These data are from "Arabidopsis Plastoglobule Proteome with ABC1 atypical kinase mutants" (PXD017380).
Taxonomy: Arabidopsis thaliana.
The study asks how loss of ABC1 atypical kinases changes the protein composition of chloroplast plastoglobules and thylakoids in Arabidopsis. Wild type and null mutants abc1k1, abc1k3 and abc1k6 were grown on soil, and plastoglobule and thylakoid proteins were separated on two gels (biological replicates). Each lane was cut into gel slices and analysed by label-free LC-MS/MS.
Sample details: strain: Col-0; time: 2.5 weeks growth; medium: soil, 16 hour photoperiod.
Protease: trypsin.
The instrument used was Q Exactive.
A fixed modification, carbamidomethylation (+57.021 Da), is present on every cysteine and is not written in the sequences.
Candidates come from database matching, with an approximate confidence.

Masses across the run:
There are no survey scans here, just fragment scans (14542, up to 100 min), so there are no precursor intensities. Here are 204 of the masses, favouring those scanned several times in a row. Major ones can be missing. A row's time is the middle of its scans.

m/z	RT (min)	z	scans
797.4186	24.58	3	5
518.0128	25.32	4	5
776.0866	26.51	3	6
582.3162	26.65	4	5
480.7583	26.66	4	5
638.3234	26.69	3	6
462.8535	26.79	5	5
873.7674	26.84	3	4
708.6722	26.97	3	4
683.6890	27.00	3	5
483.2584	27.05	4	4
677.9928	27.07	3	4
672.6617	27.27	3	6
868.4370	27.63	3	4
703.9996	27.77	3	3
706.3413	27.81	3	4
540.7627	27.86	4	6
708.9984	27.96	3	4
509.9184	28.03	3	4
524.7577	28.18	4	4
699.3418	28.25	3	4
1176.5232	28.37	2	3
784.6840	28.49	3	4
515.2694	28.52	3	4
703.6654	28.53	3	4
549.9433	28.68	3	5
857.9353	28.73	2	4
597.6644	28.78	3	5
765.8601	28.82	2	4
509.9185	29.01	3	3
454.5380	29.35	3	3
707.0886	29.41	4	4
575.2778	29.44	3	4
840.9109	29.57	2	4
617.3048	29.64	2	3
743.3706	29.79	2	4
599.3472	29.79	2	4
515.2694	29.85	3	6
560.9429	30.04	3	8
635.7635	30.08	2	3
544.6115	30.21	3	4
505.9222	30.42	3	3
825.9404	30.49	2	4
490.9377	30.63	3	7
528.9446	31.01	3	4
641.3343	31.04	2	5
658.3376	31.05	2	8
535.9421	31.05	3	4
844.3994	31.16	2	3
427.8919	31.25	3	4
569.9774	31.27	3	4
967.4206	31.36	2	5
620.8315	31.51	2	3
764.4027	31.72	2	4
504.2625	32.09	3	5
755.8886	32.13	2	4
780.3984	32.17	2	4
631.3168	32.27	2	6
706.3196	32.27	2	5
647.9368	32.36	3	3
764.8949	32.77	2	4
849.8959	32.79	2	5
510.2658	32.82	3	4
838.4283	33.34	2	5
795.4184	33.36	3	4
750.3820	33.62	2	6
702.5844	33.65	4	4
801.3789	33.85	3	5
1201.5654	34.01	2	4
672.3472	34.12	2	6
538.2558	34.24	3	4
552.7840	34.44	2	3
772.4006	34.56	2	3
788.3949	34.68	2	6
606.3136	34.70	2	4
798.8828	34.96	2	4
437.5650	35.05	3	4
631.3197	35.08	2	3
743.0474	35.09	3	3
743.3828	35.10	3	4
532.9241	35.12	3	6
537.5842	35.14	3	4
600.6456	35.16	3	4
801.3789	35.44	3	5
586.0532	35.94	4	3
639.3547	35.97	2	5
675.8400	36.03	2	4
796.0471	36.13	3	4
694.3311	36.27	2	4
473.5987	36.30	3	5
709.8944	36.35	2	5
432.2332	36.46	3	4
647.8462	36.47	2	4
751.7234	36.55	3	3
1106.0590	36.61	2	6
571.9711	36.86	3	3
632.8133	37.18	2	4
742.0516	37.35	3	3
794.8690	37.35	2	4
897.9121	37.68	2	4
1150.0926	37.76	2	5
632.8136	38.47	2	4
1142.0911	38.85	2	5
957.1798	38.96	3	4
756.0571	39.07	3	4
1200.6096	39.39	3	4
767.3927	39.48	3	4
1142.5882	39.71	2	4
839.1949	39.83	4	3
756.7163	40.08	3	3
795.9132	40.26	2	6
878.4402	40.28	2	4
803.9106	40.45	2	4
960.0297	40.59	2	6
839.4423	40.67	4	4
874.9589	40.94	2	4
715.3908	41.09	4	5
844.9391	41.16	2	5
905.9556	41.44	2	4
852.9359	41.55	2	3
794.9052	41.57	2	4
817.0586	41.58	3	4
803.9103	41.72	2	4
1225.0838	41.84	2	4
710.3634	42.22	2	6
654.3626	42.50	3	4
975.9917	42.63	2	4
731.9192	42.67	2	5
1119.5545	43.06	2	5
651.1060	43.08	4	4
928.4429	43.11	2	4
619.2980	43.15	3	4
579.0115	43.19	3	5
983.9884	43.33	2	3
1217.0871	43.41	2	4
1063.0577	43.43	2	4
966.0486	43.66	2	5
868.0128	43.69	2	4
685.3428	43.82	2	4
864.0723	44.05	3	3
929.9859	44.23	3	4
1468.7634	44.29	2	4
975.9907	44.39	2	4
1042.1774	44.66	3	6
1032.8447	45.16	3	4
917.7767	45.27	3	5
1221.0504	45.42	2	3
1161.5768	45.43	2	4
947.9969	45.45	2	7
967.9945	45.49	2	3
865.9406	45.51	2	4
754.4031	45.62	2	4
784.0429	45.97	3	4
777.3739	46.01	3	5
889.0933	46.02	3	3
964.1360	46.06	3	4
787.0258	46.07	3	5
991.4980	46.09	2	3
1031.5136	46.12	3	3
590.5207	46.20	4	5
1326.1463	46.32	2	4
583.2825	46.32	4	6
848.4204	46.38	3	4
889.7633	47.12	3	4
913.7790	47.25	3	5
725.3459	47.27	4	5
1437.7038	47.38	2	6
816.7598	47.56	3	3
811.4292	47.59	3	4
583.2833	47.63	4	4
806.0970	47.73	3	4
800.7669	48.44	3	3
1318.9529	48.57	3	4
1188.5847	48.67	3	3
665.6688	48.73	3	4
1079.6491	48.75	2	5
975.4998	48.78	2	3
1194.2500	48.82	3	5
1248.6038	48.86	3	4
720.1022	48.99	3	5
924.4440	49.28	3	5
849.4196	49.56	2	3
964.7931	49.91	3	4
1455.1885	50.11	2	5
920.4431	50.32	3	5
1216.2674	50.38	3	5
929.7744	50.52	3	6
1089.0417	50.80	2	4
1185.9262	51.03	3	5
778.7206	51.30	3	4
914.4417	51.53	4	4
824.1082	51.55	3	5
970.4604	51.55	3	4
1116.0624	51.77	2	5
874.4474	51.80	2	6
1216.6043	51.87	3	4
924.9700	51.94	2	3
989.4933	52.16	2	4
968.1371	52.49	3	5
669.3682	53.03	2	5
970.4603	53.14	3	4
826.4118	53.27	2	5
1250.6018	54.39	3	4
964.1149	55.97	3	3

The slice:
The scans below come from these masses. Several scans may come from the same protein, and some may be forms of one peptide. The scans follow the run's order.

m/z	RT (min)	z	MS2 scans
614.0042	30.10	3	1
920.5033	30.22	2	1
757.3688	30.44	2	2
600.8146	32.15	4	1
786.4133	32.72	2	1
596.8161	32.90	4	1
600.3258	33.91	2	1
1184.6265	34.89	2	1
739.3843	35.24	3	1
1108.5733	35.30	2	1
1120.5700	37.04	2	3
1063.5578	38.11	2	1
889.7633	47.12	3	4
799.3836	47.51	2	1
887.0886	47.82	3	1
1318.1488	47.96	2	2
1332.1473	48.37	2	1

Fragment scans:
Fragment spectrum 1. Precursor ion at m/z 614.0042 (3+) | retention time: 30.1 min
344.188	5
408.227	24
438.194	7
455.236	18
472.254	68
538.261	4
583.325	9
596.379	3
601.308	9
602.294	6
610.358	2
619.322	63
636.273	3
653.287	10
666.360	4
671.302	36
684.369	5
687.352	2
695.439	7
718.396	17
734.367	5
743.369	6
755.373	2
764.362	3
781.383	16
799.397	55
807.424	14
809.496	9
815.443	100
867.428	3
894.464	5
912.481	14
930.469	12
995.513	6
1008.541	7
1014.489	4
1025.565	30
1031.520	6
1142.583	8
Assignment: IIKPGSVNTDPVFPNNK (almost certain, 99%)
Assignments: y7^2 408.227; y4 472.254; b6 596.379; y5-NH3 602.294; y5 619.322; b7 695.439; y6 718.396; y14-H2O^2 734.367; y14^2 743.369; y15^2 807.424; b8 809.496; y7 815.443; y8 930.469; b10-NH3 1008.541; y9-NH3 1014.489; b10 1025.565; y9 1031.520

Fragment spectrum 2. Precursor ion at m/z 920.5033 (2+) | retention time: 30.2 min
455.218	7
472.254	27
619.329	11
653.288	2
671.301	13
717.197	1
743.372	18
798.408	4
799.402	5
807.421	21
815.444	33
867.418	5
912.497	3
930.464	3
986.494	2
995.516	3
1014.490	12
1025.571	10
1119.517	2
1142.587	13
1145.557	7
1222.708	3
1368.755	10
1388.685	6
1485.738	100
The same neutral mass as scan 1, at another charge and at about the same time. Shared peaks include that scan's b10, y4, y7, y8, y14^2 and y15^2.
Assignment: IIKPGSVNTDPVFPNNK (almost certain, 99%)
Assignments: y4 472.254; y14^2 743.372; y15^2 807.421; y7 815.444; y8 930.464; y9-NH3 1014.490; b10 1025.571; y10 1145.557; b13 1368.755; y13 1388.685; y14 1485.738

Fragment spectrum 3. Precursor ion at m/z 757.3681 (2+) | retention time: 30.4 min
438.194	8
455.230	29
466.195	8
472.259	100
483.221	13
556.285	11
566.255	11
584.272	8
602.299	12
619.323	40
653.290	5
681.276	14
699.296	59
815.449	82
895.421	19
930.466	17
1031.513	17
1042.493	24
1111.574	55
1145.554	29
Assignment: PGS(fo)VNTDPVFPNNK (less likely, 20%); else (fo)-PGSVNTDPVFPNNK (less likely, 15%); else another sequence or form (more likely than not, 65%)
Same sequence; the site is what is uncertain.
Assignments, taking the likeliest candidate: y4-NH3 455.230; b5-NH3 466.195; y4 472.259; b5 483.221; b6-H2O 566.255; b6 584.272; y5-NH3 602.299; y5 619.323; b7-H2O 681.276; b7 699.296; y7 815.449; b9 895.421; y8 930.466; y9 1031.513; b10 1042.493; y10 1145.554

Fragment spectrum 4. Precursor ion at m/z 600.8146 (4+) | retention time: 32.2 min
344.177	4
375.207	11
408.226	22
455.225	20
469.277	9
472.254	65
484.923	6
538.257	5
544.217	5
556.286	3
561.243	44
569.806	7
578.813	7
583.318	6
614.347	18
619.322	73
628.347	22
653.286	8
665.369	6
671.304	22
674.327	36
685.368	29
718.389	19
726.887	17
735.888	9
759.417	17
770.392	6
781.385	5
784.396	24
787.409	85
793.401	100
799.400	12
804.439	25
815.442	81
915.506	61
Relative to scan 1, this peptide measures about 560.24 Da heavier. Shared peaks include that scan's y4, y5, y6, y7 and y7^2.
Assignment: RW(diox)ADIIKPGSVNTDPVFPNNK (highly likely, 85%); else another sequence or form (less likely, 15%)
Assignments: y7^2 408.226; y4-NH3 455.225; y4 472.254; b4-NH3 544.217; b4 561.243; b10-H2O^2 569.806; b10^2 578.813; y5 619.322; b11^2 628.347; b5 674.327; b12^2 685.368; y6 718.389; b13-H2O^2 726.887; b13^2 735.888; a6 759.417; b6-NH3 770.392; b14-H2O^2 784.396; b6 787.409; b14^2 793.401; y7 815.442; b7 915.506

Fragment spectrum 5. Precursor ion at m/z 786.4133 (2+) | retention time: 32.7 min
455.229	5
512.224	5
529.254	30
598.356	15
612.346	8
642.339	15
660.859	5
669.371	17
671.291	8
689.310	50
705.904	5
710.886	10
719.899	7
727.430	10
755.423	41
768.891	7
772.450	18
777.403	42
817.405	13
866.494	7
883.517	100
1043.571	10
Assignment: RWADIIKPGSVNTD (almost certain, 99%)
Assignments: internal-PGSVN 455.229; b4-NH3 512.224; b4 529.254; b11^2 612.346; b5 642.339; b12-NH3^2 660.859; b12^2 669.371; y7-H2O 671.291; y7 689.310; b13-H2O^2 710.886; b13^2 719.899; a6 727.430; b6 755.423; precursor-H2O^2 777.403; y8 817.405; b7-NH3 866.494; b7 883.517; y10 1043.571

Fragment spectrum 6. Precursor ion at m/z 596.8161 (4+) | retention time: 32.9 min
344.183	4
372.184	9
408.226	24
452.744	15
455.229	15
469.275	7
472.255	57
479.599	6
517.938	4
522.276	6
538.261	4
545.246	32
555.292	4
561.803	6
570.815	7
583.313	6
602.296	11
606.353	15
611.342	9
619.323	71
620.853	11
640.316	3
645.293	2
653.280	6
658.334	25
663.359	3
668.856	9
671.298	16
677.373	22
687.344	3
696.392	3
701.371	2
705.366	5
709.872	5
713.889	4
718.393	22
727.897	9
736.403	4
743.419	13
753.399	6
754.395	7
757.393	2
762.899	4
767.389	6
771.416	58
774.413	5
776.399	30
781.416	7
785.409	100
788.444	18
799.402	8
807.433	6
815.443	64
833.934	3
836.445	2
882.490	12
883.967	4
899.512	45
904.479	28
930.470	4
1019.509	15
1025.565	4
Against scan 4, this peptide measures about 15.99 Da lighter. Shared peaks include that scan's y4, y5, y6, y7 and y7^2. Shifted by that mass, divided by the ion's charge: scan 4's b4 to 545.246, b5 to 658.334, b6 to 771.416, b7 to 899.512, b10^2 to 570.815.
Assignment: RW(ox)ADIIKPGSVNTDPVFPNNK (more likely than not, 70%); else another sequence or form (less likely, 30%)
Assignments: y7^2 408.226; y4-NH3 455.229; y4 472.255; b4 545.246; internal-PVFPN 555.292; b10-H2O^2 561.803; b10^2 570.815; y5-NH3 602.296; b11-H2O^2 611.342; y5 619.323; b5-H2O 640.316; b5 658.334; b12-NH3^2 668.856; b12^2 677.373; y6-NH3 701.371; y6 718.393; b13^2 727.897; a6 743.419; b6-H2O 753.399; b6-NH3 754.395; b6 771.416; b14-H2O^2 776.399; b14^2 785.409; y15^2 807.433; y7 815.443; b15^2 833.934; b7-NH3 882.490; b7 899.512; y8 930.470

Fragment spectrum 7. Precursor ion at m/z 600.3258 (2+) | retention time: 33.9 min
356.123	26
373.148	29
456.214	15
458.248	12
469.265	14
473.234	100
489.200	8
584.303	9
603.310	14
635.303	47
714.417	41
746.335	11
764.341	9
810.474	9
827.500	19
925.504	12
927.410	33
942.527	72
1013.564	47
Assignment: WADIIKPGSVN (almost certain, 99%)
Assignments: b3 373.148; y5-NH3 456.214; y5 473.234; y6-NH3 584.303; y7 714.417; y8-NH3 810.474; y8 827.500; y9-NH3 925.504; y9 942.527; y10 1013.564

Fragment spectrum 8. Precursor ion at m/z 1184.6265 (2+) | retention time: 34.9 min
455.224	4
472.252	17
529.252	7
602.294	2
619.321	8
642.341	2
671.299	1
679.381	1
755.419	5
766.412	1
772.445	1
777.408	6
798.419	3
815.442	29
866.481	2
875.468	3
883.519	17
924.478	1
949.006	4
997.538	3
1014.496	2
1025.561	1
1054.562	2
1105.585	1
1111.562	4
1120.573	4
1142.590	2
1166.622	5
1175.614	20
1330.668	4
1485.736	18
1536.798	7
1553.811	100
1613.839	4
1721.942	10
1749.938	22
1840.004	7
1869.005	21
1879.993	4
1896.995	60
Against scan 4, this peptide measures about 31.99 Da lighter. Shared peaks include scan 4's y4, y5 and y7. Shifted by that mass, divided by the ion's charge: that scan's b4 to 529.252, b5 to 642.341, b6 to 755.419, b7 to 883.519, b14^2 to 777.408.
Assignment: RWADIIKPGSVNTDPVFPNNK (almost certain, 99%)
Assignments: y4-NH3 455.224; y4 472.252; b4 529.252; y5-NH3 602.294; y5 619.321; b5 642.341; b6 755.419; b14^2 777.408; y7-NH3 798.419; y7 815.442; b7-NH3 866.481; b16^2 875.468; b7 883.519; b17^2 949.006; b18^2 997.538; y9-NH3 1014.496; b19^2 1054.562; b20^2 1111.562; precursor-H2O^2 1175.614; y14 1485.736; b14-NH3 1536.798; b14 1553.811; y15 1613.839; a16 1721.942; b16 1749.938; y17 1840.004; a17 1869.005; b17-NH3 1879.993; b17 1896.995

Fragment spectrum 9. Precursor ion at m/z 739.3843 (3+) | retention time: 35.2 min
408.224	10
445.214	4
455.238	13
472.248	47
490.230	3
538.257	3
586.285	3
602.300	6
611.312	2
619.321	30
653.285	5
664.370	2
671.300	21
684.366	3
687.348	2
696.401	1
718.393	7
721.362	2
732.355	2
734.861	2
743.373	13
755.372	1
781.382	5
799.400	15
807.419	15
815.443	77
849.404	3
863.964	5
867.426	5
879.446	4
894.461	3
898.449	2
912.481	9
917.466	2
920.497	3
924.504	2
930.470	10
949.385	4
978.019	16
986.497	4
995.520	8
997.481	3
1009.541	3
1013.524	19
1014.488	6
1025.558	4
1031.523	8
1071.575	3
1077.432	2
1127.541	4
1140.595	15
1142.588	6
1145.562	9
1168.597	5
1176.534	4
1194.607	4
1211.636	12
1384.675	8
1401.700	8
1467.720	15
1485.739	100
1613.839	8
Against scan 8, this peptide measures about 152.11 Da lighter. Shared peaks include that scan's y4, y5, y7, y14 and y15. Moved by the same mass: that scan's b5 to 490.230 (b4 here), b14 to 1401.700 (b13 here).
Assignment: W(kyn)ADIIKPGSVNTDPVFPNNK (highly likely, 90%)
Assignments: y7^2 408.224; y4 472.248; b4 490.230; y5-NH3 602.300; y5 619.321; y6 718.393; y14-NH3^2 734.861; y14^2 743.373; y15^2 807.419; y7 815.443; y16^2 863.964; b17-H2O^2 912.481; y17^2 920.497; y8 930.470; y18^2 978.019; y19^2 1013.524; y9-NH3 1014.488; y9 1031.523; b10 1071.575; y10-H2O 1127.541; y10 1145.562; b11-NH3 1168.597; b13-NH3 1384.675; b13 1401.700; y14-H2O 1467.720; y14 1485.739; y15 1613.839

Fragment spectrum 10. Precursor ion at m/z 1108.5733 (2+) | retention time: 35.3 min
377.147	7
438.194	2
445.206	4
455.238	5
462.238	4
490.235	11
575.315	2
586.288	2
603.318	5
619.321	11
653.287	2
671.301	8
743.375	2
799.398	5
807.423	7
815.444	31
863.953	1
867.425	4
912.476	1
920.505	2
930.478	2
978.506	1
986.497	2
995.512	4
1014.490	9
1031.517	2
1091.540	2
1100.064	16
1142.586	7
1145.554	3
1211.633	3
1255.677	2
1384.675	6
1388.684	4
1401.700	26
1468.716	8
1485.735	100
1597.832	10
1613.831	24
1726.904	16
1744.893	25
The same neutral mass as scan 9, in a different charge state and at about the same time. The peaks in common include scan 9's y9, y10, y14, y14^2, y15, y15^2, y16^2 and y17^2.
Assignment: W(kyn)ADIIKPGSVNTDPVFPNNK (highly likely, 85%); else another sequence or form (less likely, 15%)
Assignments: b3 377.147; a4 462.238; b4 490.235; b5 603.318; y5 619.321; y14^2 743.375; y15^2 807.423; y7 815.444; y16^2 863.953; b17-H2O^2 912.476; y17^2 920.505; y8 930.478; b18^2 978.506; y9-NH3 1014.490; y9 1031.517; precursor-NH3^2 1100.064; y10 1145.554; b13-NH3 1384.675; y13 1388.684; b13 1401.700; y14-NH3 1468.716; y14 1485.735; b15 1597.832; y15 1613.831; y16 1726.904; b16 1744.893

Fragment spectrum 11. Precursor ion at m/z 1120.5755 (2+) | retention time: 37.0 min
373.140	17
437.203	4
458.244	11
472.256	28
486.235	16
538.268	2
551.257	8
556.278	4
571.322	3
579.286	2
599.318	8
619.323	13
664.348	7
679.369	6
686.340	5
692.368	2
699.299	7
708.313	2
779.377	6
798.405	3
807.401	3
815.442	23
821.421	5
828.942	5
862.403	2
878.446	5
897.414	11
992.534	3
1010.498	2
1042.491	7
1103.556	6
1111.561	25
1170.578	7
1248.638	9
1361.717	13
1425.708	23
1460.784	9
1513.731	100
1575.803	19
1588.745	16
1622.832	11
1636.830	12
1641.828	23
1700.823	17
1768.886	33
Assignment: WADIIKPGS(fo)VNTDPVFPNNK (less likely, 20%); else WADIIKPGSVNT(fo)DPVFPNNK (less likely, 15%); else another sequence or form (more likely than not, 65%)
Same sequence; the site is what is uncertain.
Assignments, taking the likeliest candidate: a4 458.244; y4 472.256; b4 486.235; a5 571.322; b5 599.318; y5 619.323; y7-NH3 798.405; y7 815.442; y15^2 821.421; precursor-H2O^2 1111.561; b13 1425.708; y14 1513.731; y15 1641.828; b16 1768.886

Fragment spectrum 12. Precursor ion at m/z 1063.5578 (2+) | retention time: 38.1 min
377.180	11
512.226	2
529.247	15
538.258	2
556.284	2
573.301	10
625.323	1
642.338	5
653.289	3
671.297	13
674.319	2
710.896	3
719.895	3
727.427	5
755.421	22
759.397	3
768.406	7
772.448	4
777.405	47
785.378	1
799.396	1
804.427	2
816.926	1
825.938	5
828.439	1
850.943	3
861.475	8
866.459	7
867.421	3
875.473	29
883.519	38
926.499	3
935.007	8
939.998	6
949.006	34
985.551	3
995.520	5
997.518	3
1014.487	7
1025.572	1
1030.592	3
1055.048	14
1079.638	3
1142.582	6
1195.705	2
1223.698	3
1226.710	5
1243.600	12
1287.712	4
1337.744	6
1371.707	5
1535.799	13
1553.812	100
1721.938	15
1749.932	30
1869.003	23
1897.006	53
Relative to scan 8, the neutral mass is about 242.14 Da lighter. Recurring here: scan 8's b6, b7, b14, b14^2, b16, b16^2, b17 and b17^2. Shifted by that mass: scan 8's y5 to 377.180 (y3 here), y7 to 573.301 (y5 here), y14 to 1243.600 (y12 here), y15 to 1371.707 (y13 here).
Assignment: RWADIIKPGSVNTDPVFPN (almost certain, 99%)
Assignments: y3 377.180; b4-NH3 512.226; b4 529.247; y5-NH3 556.284; y5 573.301; b5 642.338; y6-NH3 671.297; b13-H2O^2 710.896; b13^2 719.895; a6 727.427; b6 755.421; b14-H2O^2 768.406; b14^2 777.405; b15-H2O^2 816.926; b15^2 825.938; b16-H2O^2 866.459; b16^2 875.473; b7 883.519; b17-H2O^2 939.998; b17^2 949.006; precursor-NH3^2 1055.048; a11 1195.705; b11 1223.698; y12 1243.600; b12 1337.744; y13 1371.707; b14-H2O 1535.799; b14 1553.812; a16 1721.938; b16 1749.932; a17 1869.003; b17 1897.006

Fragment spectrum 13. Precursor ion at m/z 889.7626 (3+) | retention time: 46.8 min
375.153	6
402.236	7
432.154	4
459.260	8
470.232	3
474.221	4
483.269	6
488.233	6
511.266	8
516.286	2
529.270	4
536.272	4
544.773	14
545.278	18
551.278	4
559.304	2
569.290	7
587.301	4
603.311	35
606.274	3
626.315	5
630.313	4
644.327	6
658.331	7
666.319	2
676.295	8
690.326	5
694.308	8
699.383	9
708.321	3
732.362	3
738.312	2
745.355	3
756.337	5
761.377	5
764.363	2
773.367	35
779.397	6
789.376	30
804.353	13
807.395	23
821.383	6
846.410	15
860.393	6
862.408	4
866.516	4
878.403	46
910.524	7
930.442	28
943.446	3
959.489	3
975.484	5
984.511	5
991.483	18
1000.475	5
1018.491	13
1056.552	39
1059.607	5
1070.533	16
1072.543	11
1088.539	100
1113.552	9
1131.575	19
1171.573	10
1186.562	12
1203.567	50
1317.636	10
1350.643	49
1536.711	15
Assignment: LTGTDVGYPGGLWFDPLGW(diox)GSGSPAK (highly likely, 90%)
Assignments: internal-TGTD 375.153; y4 402.236; y5 459.260; b5-H2O 470.232; b5 488.233; internal-PGGLW 511.266; y6-NH3 529.270; y11^2 544.773; y11^2 iso1 545.278; b6-H2O 569.290; b6 587.301; y7 603.311; b7-H2O 626.315; b7 644.327; a8 779.397; b8-H2O 789.376; y8-NH3 804.353; b8 807.395; y8 821.383; y9-H2O 860.393; y9 878.403; b10-H2O 943.446; y10 991.483; b11-H2O 1000.475; b11 1018.491; y11-H2O 1070.533; y11 1088.539; b12-H2O 1113.552; b12 1131.575; y12 1203.567; b13 1317.636; y13 1350.643; y14 1536.711

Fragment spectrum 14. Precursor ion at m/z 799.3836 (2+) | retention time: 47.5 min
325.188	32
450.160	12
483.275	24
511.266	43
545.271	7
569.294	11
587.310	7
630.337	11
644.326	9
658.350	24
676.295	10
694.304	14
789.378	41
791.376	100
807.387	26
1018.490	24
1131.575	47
Compared with scan 13, this peptide measures about 1069.51 Da lighter. Recurring here: scan 13's b6, b7, b8, b11 and b12.
Assignment: LTGTDVGYPGGLWFD (highly likely, 90%)
Assignments: internal-PGGL 325.188; internal-PGGLW 511.266; b6-H2O 569.294; b6 587.310; b7 644.326; b8-H2O 789.378; y7 791.376; b8 807.387; b11 1018.490; b12 1131.575

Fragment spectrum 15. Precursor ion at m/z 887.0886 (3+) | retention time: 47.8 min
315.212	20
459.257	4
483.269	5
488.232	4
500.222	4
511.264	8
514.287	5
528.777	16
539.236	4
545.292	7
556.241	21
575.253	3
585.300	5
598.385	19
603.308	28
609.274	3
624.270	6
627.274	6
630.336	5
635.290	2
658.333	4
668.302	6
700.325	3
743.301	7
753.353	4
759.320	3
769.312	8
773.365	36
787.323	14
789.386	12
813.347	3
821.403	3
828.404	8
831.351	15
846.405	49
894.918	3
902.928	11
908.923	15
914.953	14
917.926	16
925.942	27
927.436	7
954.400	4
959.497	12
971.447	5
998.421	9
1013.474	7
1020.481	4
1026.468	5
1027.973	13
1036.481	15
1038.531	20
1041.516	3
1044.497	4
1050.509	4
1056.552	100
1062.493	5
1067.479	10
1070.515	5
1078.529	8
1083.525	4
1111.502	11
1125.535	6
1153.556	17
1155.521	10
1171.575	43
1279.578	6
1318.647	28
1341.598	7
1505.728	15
Assignment: LTGTDVGYPGGLWFDPLGWGSGSPAK plus an aluminium ion in place of three protons (+23.958 Da), site not determined (about even, 40%); else another sequence or form (about even, 60%)
Assignments: y5 459.257; internal-PGGLW 511.264; y11^2 528.777; y7-H2O 585.300; y7 603.308; internal-PGGLWF 658.333; y8 789.386; b8-H2O 813.347; y9-H2O 828.404; b8 831.351; y9 846.405; y18^2 914.953; y10 959.497; y11-H2O 1038.531; y11 1056.552; y12-H2O 1153.556; b12 1155.521; y12 1171.575; y13 1318.647; b13 1341.598

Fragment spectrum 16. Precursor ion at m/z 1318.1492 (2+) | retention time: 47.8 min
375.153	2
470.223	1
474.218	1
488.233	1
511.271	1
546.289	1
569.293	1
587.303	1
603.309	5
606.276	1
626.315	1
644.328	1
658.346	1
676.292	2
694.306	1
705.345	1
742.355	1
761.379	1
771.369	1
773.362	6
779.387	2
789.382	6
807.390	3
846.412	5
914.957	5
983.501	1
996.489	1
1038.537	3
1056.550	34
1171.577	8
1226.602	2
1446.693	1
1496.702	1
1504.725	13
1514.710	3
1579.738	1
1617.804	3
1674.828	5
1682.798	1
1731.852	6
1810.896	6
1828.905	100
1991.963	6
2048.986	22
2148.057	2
Compared with scan 13, this peptide measures about 31.98 Da lighter. The peaks in common include that scan's b5, b6, b7, b8 and y7. Moved by the same mass: that scan's y9 to 846.412, y11 to 1056.550, y12 to 1171.577, y14 to 1504.725.
Assignment: LTGTDVGYPGGLWFDPLGWGSGSPAK (almost certain, 99%)
Assignments: internal-TGTD 375.153; b5-H2O 470.223; b5 488.233; internal-PGGLW 511.271; y6 546.289; b6-H2O 569.293; b6 587.303; y7 603.309; b7-H2O 626.315; b7 644.328; y8 789.382; b8 807.390; y9 846.412; y18^2 914.957; y19^2 996.489; y11-H2O 1038.537; y11 1056.550; y12 1171.577; b14-H2O 1446.693; y14 1504.725; b15 1579.738; y15 1617.804; y16 1674.828; y17 1731.852; y18-H2O 1810.896; y18 1828.905; y19 1991.963; y20 2048.986; y21 2148.057

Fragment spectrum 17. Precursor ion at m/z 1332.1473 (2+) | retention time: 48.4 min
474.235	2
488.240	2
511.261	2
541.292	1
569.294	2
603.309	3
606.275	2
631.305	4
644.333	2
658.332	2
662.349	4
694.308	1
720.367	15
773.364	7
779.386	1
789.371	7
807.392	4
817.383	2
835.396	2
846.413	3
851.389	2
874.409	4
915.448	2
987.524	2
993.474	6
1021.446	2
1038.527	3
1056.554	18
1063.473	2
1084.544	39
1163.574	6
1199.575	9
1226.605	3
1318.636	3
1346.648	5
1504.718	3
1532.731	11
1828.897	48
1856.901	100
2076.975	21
Assignment: LTGTDVGYPGGLWFDPLGWGS(fo)GSPAK (less likely, 20%); else LTGTDVGYPGGLWFDPLGWGSGS(fo)PAK (less likely, 20%); else another sequence or form (about even, 60%)
Same sequence; the site is what is uncertain.
Assignments, taking the likeliest candidate: b5 488.240; b6-H2O 569.294; y7 631.305; b7 644.333; b8-H2O 789.371; b8 807.392; y8 817.383; y9 874.409; y11 1084.544; y12 1199.575; y13 1346.648; y14 1532.731; b18-H2O 1828.897; y18 1856.901; y20 2076.975

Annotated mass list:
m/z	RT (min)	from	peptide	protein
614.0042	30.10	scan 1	IIKPGSVNTDPVFPNNK	LHCA2
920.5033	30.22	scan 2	IIKPGSVNTDPVFPNNK	LHCA2
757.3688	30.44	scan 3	PGS(fo)VNTDPVFPNNK (only a guess)	LHCA2, if the peptide is right
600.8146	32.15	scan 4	RW(diox)ADIIKPGSVNTDPVFPNNK	LHCA2
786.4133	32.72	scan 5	RWADIIKPGSVNTD	LHCA2
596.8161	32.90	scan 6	RW(ox)ADIIKPGSVNTDPVFPNNK (uncertain)	LHCA2, if the peptide is right
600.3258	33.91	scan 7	WADIIKPGSVN	LHCA2
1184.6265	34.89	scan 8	RWADIIKPGSVNTDPVFPNNK	LHCA2
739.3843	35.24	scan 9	W(kyn)ADIIKPGSVNTDPVFPNNK	LHCA2
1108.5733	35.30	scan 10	W(kyn)ADIIKPGSVNTDPVFPNNK	LHCA2
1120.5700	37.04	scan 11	WADIIKPGS(fo)VNTDPVFPNNK (only a guess)	LHCA2, if the peptide is right
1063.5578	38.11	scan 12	RWADIIKPGSVNTDPVFPN	LHCA2
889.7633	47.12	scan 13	LTGTDVGYPGGLWFDPLGW(diox)GSGSPAK	LHCA2
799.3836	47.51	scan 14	LTGTDVGYPGGLWFD	LHCA2
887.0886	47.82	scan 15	LTGTDVGYPGGLWFDPLGWGSGSPAK + an aluminium ion in place of three protons (+23.958 Da) (site open) (only a guess)	LHCA2, if the peptide is right
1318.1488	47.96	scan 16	LTGTDVGYPGGLWFDPLGWGSGSPAK	LHCA2
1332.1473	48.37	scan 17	LTGTDVGYPGGLWFDPLGWGS(fo)GSPAK (only a guess)	LHCA2, if the peptide is right

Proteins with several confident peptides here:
- Scans 1, 2, 4, 5, 7, 8, 9, 10, 12, 13, 14 and 16: 8 peptides of Photosystem I chlorophyll a/b-binding protein 2, chloroplastic (LHCA2, Q9SYW8). These scans cover residues 155-201 of its 257 residues. Scans 3, 6, 11, 15 and 17 may belong here too.